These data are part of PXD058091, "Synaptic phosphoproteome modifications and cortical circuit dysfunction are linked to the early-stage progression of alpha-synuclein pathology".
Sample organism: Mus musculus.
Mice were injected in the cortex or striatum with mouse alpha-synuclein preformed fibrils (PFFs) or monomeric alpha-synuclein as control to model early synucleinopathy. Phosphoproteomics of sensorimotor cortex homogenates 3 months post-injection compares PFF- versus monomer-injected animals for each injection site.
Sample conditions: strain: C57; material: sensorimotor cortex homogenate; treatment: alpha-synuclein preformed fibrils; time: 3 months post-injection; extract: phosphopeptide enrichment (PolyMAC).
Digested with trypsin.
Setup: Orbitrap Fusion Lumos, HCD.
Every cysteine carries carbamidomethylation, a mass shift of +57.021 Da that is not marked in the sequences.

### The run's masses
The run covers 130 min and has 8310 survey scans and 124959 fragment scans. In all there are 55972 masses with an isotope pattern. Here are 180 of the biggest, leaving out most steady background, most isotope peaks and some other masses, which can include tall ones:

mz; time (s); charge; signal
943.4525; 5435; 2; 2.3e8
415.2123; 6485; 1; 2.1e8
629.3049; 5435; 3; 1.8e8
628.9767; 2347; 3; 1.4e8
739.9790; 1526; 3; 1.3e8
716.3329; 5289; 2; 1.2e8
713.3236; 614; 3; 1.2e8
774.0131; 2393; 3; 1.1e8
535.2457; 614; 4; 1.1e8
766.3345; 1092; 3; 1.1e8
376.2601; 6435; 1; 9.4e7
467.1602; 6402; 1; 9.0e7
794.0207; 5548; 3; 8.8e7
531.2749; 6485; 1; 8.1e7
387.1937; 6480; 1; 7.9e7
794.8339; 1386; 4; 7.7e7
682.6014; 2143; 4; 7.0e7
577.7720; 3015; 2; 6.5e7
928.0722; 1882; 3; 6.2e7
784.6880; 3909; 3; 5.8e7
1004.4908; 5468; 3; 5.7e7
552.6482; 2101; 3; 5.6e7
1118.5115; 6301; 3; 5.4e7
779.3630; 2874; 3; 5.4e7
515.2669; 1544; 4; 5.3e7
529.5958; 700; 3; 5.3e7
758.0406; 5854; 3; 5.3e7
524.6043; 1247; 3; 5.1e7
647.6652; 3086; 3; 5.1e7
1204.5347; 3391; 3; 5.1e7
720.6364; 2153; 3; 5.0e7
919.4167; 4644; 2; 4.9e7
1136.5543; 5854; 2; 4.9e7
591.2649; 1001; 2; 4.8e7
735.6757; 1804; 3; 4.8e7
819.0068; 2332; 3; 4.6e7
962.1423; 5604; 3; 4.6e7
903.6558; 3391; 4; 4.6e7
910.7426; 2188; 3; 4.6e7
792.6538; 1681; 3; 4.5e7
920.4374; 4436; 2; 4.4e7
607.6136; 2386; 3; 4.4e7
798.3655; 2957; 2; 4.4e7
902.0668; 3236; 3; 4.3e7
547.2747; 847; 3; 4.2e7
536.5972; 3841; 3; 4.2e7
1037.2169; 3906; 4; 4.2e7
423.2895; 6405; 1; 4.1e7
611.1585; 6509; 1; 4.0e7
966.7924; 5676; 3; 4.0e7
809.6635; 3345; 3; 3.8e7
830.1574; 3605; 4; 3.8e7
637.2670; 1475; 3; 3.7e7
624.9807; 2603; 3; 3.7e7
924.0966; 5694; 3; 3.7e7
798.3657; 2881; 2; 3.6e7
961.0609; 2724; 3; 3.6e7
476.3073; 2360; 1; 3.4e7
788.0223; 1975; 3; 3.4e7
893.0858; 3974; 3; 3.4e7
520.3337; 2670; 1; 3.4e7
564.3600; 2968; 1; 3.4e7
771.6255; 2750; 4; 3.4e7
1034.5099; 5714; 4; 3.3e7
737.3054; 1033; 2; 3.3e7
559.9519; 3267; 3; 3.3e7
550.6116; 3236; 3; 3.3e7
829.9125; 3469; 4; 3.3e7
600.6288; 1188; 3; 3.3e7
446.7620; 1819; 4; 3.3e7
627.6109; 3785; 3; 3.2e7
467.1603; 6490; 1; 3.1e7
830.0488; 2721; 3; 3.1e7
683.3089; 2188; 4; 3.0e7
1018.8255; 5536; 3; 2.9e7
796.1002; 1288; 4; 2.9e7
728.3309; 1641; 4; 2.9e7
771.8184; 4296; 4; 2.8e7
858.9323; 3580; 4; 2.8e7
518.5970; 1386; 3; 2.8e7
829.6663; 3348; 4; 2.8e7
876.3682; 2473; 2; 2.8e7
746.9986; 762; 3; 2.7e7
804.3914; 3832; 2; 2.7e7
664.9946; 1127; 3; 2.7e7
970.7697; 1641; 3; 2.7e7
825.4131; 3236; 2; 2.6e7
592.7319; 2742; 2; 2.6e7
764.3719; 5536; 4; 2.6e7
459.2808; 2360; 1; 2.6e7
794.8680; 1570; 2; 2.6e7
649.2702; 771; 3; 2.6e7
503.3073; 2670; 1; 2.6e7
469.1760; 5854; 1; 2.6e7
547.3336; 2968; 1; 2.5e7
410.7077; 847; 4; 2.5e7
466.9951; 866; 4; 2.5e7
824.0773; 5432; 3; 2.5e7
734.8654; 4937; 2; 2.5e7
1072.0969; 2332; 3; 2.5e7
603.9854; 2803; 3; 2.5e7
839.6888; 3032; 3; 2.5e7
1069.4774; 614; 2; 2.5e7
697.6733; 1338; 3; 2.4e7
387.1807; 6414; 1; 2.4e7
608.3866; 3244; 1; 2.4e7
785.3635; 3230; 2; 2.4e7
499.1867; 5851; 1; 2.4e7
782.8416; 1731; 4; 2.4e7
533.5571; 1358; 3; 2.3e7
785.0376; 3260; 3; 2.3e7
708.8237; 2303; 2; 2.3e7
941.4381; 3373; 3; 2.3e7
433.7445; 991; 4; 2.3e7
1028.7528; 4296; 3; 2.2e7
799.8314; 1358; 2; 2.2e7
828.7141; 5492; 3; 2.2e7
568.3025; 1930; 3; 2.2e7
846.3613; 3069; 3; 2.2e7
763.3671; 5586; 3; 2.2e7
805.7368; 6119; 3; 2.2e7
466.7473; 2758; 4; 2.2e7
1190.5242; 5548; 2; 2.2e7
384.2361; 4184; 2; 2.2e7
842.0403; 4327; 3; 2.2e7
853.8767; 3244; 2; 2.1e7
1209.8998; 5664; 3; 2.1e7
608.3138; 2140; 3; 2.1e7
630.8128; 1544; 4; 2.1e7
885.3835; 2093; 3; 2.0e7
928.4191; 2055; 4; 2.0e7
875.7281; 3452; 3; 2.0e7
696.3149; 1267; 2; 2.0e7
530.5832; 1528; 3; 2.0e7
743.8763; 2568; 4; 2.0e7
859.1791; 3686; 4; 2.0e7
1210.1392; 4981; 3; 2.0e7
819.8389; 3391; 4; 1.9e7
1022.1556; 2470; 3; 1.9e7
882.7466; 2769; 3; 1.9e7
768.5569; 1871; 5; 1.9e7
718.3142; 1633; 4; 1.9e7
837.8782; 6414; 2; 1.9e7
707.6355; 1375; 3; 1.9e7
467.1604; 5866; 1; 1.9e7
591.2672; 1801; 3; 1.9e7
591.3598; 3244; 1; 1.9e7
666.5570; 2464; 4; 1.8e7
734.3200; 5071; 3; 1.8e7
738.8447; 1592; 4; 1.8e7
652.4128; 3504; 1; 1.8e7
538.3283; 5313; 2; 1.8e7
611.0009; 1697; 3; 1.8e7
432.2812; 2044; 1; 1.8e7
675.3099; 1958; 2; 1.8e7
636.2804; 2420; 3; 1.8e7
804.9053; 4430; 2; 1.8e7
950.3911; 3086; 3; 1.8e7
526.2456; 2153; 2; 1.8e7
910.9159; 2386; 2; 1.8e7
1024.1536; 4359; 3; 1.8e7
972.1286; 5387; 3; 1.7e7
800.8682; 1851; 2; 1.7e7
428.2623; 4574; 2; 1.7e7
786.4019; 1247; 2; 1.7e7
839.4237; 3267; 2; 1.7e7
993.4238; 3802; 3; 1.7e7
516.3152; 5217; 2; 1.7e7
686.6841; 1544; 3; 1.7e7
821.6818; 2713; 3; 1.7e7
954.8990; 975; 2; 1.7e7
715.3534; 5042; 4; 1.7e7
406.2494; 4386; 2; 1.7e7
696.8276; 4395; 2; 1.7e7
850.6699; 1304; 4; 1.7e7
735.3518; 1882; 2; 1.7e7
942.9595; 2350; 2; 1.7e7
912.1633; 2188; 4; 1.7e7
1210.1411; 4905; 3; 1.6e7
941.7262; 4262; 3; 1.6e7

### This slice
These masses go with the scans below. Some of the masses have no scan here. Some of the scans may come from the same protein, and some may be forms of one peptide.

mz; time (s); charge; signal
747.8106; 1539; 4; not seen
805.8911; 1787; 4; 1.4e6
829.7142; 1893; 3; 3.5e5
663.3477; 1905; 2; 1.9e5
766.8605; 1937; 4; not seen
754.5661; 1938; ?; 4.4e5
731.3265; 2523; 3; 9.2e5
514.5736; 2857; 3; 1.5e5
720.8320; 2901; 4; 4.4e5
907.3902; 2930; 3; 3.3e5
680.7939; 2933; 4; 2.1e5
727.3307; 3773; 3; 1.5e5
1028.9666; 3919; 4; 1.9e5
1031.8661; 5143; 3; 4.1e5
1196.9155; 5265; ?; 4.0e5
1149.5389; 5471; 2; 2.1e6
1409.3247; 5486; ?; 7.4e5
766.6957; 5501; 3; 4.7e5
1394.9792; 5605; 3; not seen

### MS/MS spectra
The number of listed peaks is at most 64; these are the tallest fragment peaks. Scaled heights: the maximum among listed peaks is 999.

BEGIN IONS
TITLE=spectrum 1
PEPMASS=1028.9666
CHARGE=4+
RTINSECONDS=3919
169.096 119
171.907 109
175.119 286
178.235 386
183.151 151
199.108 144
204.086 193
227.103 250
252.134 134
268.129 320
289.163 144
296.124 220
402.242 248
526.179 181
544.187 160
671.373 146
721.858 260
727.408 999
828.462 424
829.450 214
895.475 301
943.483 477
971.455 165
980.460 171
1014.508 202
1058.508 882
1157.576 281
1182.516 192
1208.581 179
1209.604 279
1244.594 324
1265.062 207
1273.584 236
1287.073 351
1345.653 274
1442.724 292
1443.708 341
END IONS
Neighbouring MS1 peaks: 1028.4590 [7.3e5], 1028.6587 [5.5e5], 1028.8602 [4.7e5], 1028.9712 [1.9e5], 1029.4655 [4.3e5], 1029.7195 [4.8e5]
Peak annotations:
mz,ion
175.12,y1 +R
289.16,y2 +N
402.24,y3 +L
727.41,y6 +PEV
828.46,y7 +T
943.48,y8 +D
1058.51,y9 +D
1157.58,y10 +V
1345.65,y12 +TS
1442.72,y13 +P
721.86,y13^2+
544.19,b5-98
1287.07,b25-98^2+
169.10,int. AP
199.11,int. PT
227.10,int. PE
First choice: ESES(+79.97)EAKLDGETASDSESRAETAPLPTSVDDTPEVLNR, 25%; or ES(+79.97)ESEAKLDGETASDSESRAETAPLPTSVDDTPEVLNR, 20%; or ESESEAKLDGETAS(+79.97)DSESRAETAPLPTSVDDTPEVLNR, 10%; or ESESEAKLDGETASDS(+79.97)ESRAETAPLPTSVDDTPEVLNR, 10%
Same sequence; the site is what is uncertain.

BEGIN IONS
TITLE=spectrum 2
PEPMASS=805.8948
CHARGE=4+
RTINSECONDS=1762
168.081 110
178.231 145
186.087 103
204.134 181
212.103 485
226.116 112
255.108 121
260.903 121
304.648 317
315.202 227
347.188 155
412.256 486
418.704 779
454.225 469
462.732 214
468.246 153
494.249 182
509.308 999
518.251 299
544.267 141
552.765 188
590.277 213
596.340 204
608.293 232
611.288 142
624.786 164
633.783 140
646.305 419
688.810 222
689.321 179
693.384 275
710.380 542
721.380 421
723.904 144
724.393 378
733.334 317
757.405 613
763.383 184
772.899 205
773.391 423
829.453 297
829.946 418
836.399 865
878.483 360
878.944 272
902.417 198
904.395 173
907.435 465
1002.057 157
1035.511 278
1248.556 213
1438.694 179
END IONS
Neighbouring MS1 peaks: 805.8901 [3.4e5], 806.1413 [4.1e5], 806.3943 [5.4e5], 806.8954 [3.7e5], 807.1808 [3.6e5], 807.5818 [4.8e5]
Peak annotations:
mz,ion
315.20,y3 +PAK
412.26,y4 +P
509.31,y5 +P
596.34,y6 +S
772.90,y15^2+
494.25,b4
608.29,b5 +N
304.65,b5^2+
721.38,b6 +I
836.40,b7 +D
418.70,b7^2+
907.44,b8 +A
454.23,b8^2+
1035.51,b9 +Q
518.25,b9^2+
590.28,b11^2+ +SG
633.78,b12^2+ +S
733.33,b14^2+ +QA
723.90,y15-98^2+
829.45,y17-98^2+
552.77,b10-18^2+
1248.56,b12-18
624.79,b12-18^2+
688.81,b13-18^2+
689.32,b13-17^2+
693.38,a6
186.09,int. AN
212.10,int. PN
First choice: REHANIDAQSGSQAPNPSTTIS(+79.97)PGKSPPPAK, 60%; or REHANIDAQSGSQAPNPS(+79.97)TTISPGKSPPPAK, 10%; or REHANIDAQSGSQAPNPSTT(+79.97)ISPGKSPPPAK, 10%; or REHANIDAQSGSQAPNPST(+79.97)TISPGKSPPPAK, 5%
Same sequence; the site is what is uncertain.

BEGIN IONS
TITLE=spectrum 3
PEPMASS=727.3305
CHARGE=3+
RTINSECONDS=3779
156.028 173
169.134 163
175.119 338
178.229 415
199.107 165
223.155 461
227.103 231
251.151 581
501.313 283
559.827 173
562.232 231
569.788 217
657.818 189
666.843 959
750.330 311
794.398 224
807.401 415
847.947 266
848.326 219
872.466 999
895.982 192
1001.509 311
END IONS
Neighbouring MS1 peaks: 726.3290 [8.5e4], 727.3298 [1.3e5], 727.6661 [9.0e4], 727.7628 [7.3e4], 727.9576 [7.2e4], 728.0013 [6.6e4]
Peak annotations:
mz,ion
175.12,y1 +R
872.47,y8
1001.51,y9 +E
569.79,y10^2+ +H
666.84,y12^2+ +PP
251.15,b2 +HL
848.33,b7
223.16,a2
199.11,int. EP-28
227.10,int. EP
First choice: HLS(+79.97)DSLDPPHEPLFAGPDR, 45%; or HLSDS(+79.97)LDPPHEPLFAGPDR, 40%
Same sequence; the site is what is uncertain.

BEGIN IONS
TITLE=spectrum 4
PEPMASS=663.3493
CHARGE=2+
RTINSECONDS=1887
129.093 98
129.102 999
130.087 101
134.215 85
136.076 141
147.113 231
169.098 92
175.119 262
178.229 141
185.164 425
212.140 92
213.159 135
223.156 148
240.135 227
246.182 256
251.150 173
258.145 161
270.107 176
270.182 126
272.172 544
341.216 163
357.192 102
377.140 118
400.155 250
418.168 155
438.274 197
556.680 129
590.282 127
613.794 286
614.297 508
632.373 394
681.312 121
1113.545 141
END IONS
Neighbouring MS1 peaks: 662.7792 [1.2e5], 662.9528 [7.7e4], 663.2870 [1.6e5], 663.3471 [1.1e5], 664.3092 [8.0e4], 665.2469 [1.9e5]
Peak annotations:
mz,ion
147.11,y1 +K
438.27,y4 +PPP
632.37,y6 +PP
1113.55,y11
213.16,b2 +LV
270.18,b3 +G
341.22,b4 +A
129.10,y1-18
130.09,y1-17
185.16,a2
First choice: LVGATAT(+79.97)PPPPPK, 50%; or LVGAT(+79.97)ATPPPPPK, 50%
Same sequence; the site is what is uncertain.

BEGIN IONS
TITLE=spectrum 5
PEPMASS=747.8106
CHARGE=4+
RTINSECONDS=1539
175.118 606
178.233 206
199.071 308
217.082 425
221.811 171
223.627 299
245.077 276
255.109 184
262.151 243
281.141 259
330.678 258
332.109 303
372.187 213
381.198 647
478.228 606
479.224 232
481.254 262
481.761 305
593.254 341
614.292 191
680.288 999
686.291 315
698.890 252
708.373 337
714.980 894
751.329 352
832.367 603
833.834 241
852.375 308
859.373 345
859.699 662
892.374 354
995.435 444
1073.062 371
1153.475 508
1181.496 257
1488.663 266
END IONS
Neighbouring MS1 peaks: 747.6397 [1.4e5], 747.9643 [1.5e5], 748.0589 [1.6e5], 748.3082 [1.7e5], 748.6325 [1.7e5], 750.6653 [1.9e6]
Peak annotations:
mz,ion
175.12,y1 +R
262.15,y2 +S
478.23,y4 +SE
593.25,y5 +D
680.29,y6 +S
751.33,y7 +A
852.38,y8 +T
1153.48,y11 +DGE
859.37,y23^3+
245.08,b2 +ED
832.37,y16-98^2+
217.08,a2
332.11,int. DSE
First choice: EDAPPEDKESES(+79.97)EAKLDGETASDSESR, 70%; or EDAPPEDKES(+79.97)ESEAKLDGETASDSESR, 20%
Same sequence; the site is what is uncertain.

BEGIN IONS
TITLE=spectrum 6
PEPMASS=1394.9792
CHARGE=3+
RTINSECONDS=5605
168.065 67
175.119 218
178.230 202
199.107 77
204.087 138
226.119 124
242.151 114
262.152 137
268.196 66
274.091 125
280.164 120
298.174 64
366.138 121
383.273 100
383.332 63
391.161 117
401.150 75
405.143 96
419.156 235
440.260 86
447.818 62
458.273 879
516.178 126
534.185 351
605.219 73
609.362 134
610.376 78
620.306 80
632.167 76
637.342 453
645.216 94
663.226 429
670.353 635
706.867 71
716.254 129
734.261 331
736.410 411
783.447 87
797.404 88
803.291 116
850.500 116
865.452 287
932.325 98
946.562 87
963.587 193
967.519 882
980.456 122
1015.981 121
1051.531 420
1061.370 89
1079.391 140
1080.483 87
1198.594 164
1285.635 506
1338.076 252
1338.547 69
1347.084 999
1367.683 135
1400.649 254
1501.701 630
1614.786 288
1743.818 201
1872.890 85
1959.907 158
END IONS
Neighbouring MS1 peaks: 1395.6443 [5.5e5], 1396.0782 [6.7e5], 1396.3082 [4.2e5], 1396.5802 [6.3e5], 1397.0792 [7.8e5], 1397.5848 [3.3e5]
Peak annotations:
mz,ion
175.12,y1 +R
262.15,y2 +S
458.27,y4 +PV
670.35,y6 +PD
967.52,y9 +PSL
1367.68,y13
242.15,b2 +QI
850.50,b8
963.59,b9 +I
440.26,y4-18
946.56,b9-17
280.16,int. PSL-18
298.17,int. PSL
609.36,int. PTPSLI
First choice: QILPTPSLIPT(+79.97)IQEEEDSDEDCPQGSQQPSLPDPVSR, 40%; or QILPTPSLIPTIQEEEDSDEDCPQGS(+79.97)QQPSLPDPVSR, 30%; or QILPTPSLIPTIQEEEDS(+79.97)DEDCPQGSQQPSLPDPVSR, 20%
Same sequence; the site is what is uncertain.

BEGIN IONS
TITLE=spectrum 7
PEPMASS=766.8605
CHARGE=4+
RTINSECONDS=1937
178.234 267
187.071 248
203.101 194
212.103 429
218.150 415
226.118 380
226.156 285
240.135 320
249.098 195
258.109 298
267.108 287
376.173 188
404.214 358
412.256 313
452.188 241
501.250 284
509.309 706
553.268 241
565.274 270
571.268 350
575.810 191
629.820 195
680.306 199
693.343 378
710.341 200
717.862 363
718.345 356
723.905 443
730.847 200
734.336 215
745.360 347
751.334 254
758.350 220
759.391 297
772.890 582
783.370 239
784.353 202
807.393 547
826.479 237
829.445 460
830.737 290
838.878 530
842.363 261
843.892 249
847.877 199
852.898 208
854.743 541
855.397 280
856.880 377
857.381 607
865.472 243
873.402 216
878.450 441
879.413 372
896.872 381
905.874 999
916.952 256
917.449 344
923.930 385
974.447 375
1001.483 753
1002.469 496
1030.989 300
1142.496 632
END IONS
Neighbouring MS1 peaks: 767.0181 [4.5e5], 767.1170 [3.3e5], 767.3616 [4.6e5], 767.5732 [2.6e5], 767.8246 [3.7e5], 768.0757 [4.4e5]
Peak annotations:
mz,ion
218.15,y2 +AK
412.26,y4 +PP
509.31,y5 +P
772.89,y15^2+
878.45,y17^2+ +PN
267.11,b2 +EH
452.19,b4 +AN
565.27,b5 +I
680.31,b6 +D
751.33,b7 +A
376.17,b7^2+
1142.50,b22^2+
723.91,y15-98^2+
829.45,y17-98^2+
249.10,b2-18
First choice: EHANIDAQSGSQAPNPSTTIS(+79.97)PGKSPPPAK, 45%; or EHANIDAQSGSQAPNPS(+79.97)TTISPGKSPPPAK, 15%; or EHANIDAQSGSQAPNPSTT(+79.97)ISPGKSPPPAK, 10%; or EHANIDAQSGSQAPNPST(+79.97)TISPGKSPPPAK, 10%
Same sequence; the site is what is uncertain.

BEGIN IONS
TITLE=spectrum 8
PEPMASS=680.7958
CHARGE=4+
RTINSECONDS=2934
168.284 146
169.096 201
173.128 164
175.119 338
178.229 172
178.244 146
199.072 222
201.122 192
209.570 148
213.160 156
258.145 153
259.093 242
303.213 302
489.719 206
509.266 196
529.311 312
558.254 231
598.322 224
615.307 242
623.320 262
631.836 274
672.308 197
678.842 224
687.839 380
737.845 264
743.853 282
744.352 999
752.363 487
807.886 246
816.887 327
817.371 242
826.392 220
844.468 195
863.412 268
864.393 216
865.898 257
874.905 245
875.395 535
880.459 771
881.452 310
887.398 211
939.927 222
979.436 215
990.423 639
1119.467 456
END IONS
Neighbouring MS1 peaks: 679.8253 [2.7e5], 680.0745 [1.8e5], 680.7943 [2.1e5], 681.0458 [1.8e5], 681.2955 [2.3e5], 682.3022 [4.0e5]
Peak annotations:
mz,ion
175.12,y1 +R
303.21,y2 +K
529.31,y4 +PE
489.72,y8^2+
558.25,y9^2+ +H
672.31,y11^2+ +LD
615.31,b5
744.35,b6 +E
875.40,b7 +M
990.42,b8 +D
1119.47,b9 +E
598.32,y5-98
880.46,y8-98
509.27,y9-98^2+
623.32,y11-98^2+
687.84,y12-98^2+
752.36,y13-98^2+
816.89,y14-98^2+
939.93,y16-98^2+
199.07,b2-18
173.13,int. SL-28
201.12,int. SL
258.15,int. EK
259.09,int. EE
First choice: (+42.01)-SSLREEMDEEELDHPNAS(+79.97)PEKR, 99%

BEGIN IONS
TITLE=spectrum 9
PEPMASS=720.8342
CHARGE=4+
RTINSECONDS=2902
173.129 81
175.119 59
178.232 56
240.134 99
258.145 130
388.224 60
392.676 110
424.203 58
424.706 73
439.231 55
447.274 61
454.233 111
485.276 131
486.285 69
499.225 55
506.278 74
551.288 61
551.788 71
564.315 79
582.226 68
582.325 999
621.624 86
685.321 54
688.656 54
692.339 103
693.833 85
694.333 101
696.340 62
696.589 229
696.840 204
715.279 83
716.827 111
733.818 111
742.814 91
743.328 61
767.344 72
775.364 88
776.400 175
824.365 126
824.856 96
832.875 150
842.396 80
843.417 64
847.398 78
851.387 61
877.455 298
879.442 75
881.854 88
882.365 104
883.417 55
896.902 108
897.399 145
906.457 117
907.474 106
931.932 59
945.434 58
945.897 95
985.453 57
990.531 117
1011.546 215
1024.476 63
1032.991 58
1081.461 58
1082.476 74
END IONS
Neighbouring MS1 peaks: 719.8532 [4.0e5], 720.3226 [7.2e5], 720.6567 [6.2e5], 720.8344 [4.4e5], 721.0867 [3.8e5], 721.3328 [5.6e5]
Peak annotations:
mz,ion
388.22,y4
485.28,y5 +P
582.33,y6 +P
776.40,y8 +GH
877.46,y9 +T
439.23,y9^2+
990.53,y10 +L
258.15,b2 +KE
499.23,b8^2+
742.81,b13^2+
881.85,b15^2+ +YD
945.90,b16^2+ +Q
1081.46,b19^2+ +LTG
564.32,y6-18
551.29,y11-17^2+
240.13,b2-18
693.83,b13-98^2+
733.82,b13-18^2+
775.36,b14-98^2+
832.88,b15-98^2+
896.90,b16-98^2+
696.34,parent-98^4+
551.79,y11-17^2+ iso1
694.33,b13-98^2+ iso1
897.40,b16-98^2+ iso1
First choice: KESLS(+79.97)ESRDLDGSYDQLTGHPPGPSK, 25%; or KES(+79.97)LSESRDLDGSYDQLTGHPPGPSK, 25%; or KESLSES(+79.97)RDLDGSYDQLTGHPPGPSK, 20%; or KESLSESRDLDGS(+79.97)YDQLTGHPPGPSK, 15%
Same sequence; the site is what is uncertain.

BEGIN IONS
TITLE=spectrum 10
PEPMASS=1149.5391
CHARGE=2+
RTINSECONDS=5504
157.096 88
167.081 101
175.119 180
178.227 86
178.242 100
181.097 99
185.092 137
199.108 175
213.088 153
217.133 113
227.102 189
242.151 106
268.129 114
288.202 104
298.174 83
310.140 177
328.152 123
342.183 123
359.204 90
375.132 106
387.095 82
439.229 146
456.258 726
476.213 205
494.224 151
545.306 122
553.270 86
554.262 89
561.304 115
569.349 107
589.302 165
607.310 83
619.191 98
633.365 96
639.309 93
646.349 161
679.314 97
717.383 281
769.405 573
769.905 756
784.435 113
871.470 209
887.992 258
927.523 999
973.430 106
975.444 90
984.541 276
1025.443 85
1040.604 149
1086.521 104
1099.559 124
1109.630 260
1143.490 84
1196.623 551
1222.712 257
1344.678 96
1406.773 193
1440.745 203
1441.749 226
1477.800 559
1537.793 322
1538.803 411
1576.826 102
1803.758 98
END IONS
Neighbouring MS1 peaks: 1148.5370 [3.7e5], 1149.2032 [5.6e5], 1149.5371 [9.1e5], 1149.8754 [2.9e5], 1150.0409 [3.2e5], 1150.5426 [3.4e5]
Peak annotations:
mz,ion
175.12,y1 +R
288.20,y2 +L
545.31,y4 +QE
646.35,y5 +T
717.38,y6 +A
927.52,y8 +PI
1040.60,y9 +L
227.10,b2 +EP
328.15,b3 +T
1109.63,y10-98
1222.71,y11-98
310.14,b3-18
494.22,b5-18
607.31,b6-18
199.11,a2
298.17,int. PSI
First choice: EPTPSIAS(+79.97)DIS(+79.97)LPIATQELR, 50%; or EPTPS(+79.97)IASDIS(+79.97)LPIATQELR, 45%; or EPT(+79.97)PSIASDIS(+79.97)LPIATQELR, 5%
Same sequence; the site is what is uncertain.

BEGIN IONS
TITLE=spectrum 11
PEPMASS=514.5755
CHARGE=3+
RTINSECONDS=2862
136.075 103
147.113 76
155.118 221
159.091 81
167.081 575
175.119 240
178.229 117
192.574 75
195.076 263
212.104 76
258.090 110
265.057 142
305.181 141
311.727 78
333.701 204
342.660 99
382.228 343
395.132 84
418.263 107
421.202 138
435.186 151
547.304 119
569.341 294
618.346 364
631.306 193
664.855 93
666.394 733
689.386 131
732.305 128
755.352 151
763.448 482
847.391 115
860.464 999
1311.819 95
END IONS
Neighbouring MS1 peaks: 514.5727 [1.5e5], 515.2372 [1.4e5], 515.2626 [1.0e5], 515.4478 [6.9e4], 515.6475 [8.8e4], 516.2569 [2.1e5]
Peak annotations:
mz,ion
147.11,y1 +K
305.18,y3 +SA
418.26,y4 +L
547.30,y5 +E
618.35,y6 +A
689.39,y7 +A
342.66,b6-98^2+
755.35,b7-98
First choice: (+42.01)-SEKS(+79.97)VEAAAELSAK, 70%; or (+42.01)-S(+79.97)EKSVEAAAELSAK, 25%
Same sequence; the site is what is uncertain.

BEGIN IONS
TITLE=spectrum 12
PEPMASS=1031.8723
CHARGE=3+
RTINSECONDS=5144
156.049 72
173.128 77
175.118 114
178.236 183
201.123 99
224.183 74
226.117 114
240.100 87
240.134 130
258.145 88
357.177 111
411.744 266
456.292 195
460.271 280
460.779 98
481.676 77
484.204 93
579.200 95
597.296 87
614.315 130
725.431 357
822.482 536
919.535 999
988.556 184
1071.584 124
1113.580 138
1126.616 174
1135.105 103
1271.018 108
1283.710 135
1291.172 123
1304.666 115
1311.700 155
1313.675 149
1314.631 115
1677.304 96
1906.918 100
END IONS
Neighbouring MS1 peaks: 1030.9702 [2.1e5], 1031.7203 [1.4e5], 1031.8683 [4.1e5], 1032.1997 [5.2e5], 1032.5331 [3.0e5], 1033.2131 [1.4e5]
Peak annotations:
mz,ion
175.12,y1 +R
456.29,y4 +PLA
725.43,y7 +PTA
822.48,y8 +P
411.74,y8^2+
919.54,y9 +P
460.27,y9^2+
201.12,b2 +LS
258.15,b3 +G
614.32,b6 +INE
1311.70,b12
988.56,y10-98
1135.11,y22-98^2+
240.13,b3-18
173.13,a2
1283.71,a12
357.18,int. INE
First choice: LSGINEIPRPFSPPVTSNTS(+79.97)PPPTAPLAR, 85%

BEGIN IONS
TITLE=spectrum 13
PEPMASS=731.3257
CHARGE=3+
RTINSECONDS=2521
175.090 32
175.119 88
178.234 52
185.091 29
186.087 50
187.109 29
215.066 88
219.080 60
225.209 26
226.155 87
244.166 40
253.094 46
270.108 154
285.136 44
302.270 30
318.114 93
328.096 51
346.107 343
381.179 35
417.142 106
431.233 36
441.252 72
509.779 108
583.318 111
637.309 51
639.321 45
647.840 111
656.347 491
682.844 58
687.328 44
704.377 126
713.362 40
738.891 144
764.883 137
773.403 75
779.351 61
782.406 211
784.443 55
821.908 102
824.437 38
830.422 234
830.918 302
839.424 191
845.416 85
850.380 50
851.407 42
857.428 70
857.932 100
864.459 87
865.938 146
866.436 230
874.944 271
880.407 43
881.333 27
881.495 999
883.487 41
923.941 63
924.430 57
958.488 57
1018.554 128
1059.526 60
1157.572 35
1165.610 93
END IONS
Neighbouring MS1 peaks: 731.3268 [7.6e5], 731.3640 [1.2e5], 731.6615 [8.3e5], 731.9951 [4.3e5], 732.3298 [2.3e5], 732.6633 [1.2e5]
Peak annotations:
mz,ion
175.12,y1 +R
431.23,y3 +QQ
656.35,y5 +PQ
784.44,y6 +K
881.50,y7 +P
441.25,y7^2+
1018.55,y8 +H
509.78,y8^2+
1165.61,y9 +F
583.32,y9^2+
647.84,y10^2+ +E
704.38,y11^2+ +I
923.94,y15^2+
215.07,b2 +(+42.01)-GD
346.11,b3 +M
417.14,b4 +A
639.32,y5-17
864.46,y7-17
738.89,y12-98^2+
782.41,y13-98^2+
839.42,y14-98^2+
874.94,y15-98^2+
328.10,b3-18
318.11,a3
186.09,int. AN
226.16,int. PK
285.14,int. FH
First choice: (+42.01)-GDMANSS(+79.97)IEFHPKPQQQR, 90%; or (+42.01)-GDMANS(+79.97)SIEFHPKPQQQR, 5%
Same sequence; the site is what is uncertain.

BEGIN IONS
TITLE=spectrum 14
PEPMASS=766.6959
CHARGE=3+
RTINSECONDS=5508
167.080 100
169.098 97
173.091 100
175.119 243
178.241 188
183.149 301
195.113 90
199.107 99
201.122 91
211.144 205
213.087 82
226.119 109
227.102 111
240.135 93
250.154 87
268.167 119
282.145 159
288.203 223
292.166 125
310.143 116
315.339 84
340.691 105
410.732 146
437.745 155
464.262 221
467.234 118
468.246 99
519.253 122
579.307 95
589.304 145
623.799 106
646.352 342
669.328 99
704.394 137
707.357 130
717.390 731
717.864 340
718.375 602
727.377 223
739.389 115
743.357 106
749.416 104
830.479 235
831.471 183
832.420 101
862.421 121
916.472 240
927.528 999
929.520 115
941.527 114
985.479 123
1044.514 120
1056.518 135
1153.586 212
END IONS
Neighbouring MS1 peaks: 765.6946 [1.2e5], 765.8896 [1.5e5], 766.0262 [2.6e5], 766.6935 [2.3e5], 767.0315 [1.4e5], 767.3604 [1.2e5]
Peak annotations:
mz,ion
175.12,y1 +R
288.20,y2 +L
646.35,y5 +TQE
717.39,y6 +A
830.48,y7 +I
927.53,y8 +P
464.26,y8^2+
227.10,b2 +EP
310.14,b3-98
199.11,a2
173.09,int. AT
183.15,int. LP-28
201.12,int. SI
211.14,int. LP
First choice: EPT(+79.97)PSIASDIS(+79.97)LPIATQELR, 25%; or EPT(+79.97)PS(+79.97)IASDISLPIATQELR, 20%; or EPT(+79.97)PSIAS(+79.97)DISLPIATQELR, 20%; or EPTPSIAS(+79.97)DIS(+79.97)LPIATQELR, 5%
Same sequence; the site is what is uncertain.

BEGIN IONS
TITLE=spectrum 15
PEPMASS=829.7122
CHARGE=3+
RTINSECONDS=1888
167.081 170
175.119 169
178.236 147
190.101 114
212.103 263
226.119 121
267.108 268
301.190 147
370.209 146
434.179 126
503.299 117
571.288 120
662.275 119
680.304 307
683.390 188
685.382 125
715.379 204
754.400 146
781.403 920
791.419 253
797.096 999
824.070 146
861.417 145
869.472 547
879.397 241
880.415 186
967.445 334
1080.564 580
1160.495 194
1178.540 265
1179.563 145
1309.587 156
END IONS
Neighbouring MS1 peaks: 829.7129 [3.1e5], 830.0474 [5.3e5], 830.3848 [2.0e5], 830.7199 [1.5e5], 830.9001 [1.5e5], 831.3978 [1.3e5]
Peak annotations:
mz,ion
301.19,y3 +PGK
967.45,y9
1178.54,y11 +PN
1179.56,y23^2+
267.11,b2 +EH
680.30,b6
879.40,b8 +AQ
1309.59,b13
370.21,y4-98
685.38,y7-98
869.47,y9-98
1080.56,y11-98
434.18,b4-18
212.10,int. PN
First choice: EHANIDAQSGSQAPNPSTTIS(+79.97)PGK, 85%

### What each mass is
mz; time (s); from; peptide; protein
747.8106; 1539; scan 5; EDAPPEDKESES(+79.97)EAKLDGETASDSESR (site uncertain); Cds2
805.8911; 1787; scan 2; REHANIDAQSGSQAPNPSTTIS(+79.97)PGKSPPPAK (site uncertain); Sirt2
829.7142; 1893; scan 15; EHANIDAQSGSQAPNPSTTIS(+79.97)PGK; Sirt2
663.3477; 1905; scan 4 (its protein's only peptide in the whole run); LVGATAT(+79.97)PPPPPK (site uncertain); Fyttd1 (rests on one peptide)
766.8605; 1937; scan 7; EHANIDAQSGSQAPNPSTTIS(+79.97)PGKSPPPAK (site uncertain); Sirt2
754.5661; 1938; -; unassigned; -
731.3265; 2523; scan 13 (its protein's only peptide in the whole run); (+42.01)-GDMANSS(+79.97)IEFHPKPQQQR (site uncertain); Atp2b3 (rests on one peptide)
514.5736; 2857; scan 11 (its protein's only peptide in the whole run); (+42.01)-SEKS(+79.97)VEAAAELSAK (site uncertain); Ptms (rests on one peptide)
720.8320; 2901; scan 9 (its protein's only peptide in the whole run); KESLS(+79.97)ESRDLDGSYDQLTGHPPGPSK (site uncertain); Kcnip2 (rests on one peptide)
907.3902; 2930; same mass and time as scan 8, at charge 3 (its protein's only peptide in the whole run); (+42.01)-SSLREEMDEEELDHPNAS(+79.97)PEKR; Dhx32 (rests on one peptide)
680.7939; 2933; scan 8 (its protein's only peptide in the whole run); (+42.01)-SSLREEMDEEELDHPNAS(+79.97)PEKR; Dhx32 (rests on one peptide)
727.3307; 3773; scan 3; HLS(+79.97)DSLDPPHEPLFAGPDR (site uncertain); Dlgap4
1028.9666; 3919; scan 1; ESES(+79.97)EAKLDGETASDSESRAETAPLPTSVDDTPEVLNR (only a guess); Cds2, if the peptide is right
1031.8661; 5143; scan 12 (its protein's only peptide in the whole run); LSGINEIPRPFSPPVTSNTS(+79.97)PPPTAPLAR; Fcho2 (rests on one peptide)
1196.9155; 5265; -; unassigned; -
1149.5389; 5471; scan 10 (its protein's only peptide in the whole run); EPTPSIAS(+79.97)DIS(+79.97)LPIATQELR (site uncertain); Esyt2 (rests on one peptide)
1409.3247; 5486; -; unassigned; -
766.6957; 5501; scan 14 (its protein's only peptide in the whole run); EPT(+79.97)PSIASDIS(+79.97)LPIATQELR (only a guess); Esyt2, if the peptide is right (rests on one peptide)
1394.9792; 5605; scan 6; QILPTPSLIPT(+79.97)IQEEEDSDEDCPQGSQQPSLPDPVSR (site uncertain); Fam13c

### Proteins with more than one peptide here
- Scans 2, 7 and 15: 3 peptides of NAD-dependent protein deacetylase sirtuin-2 (Sirt2, Q8VDQ8). These scans cover residues 347-377 of its 389 residues.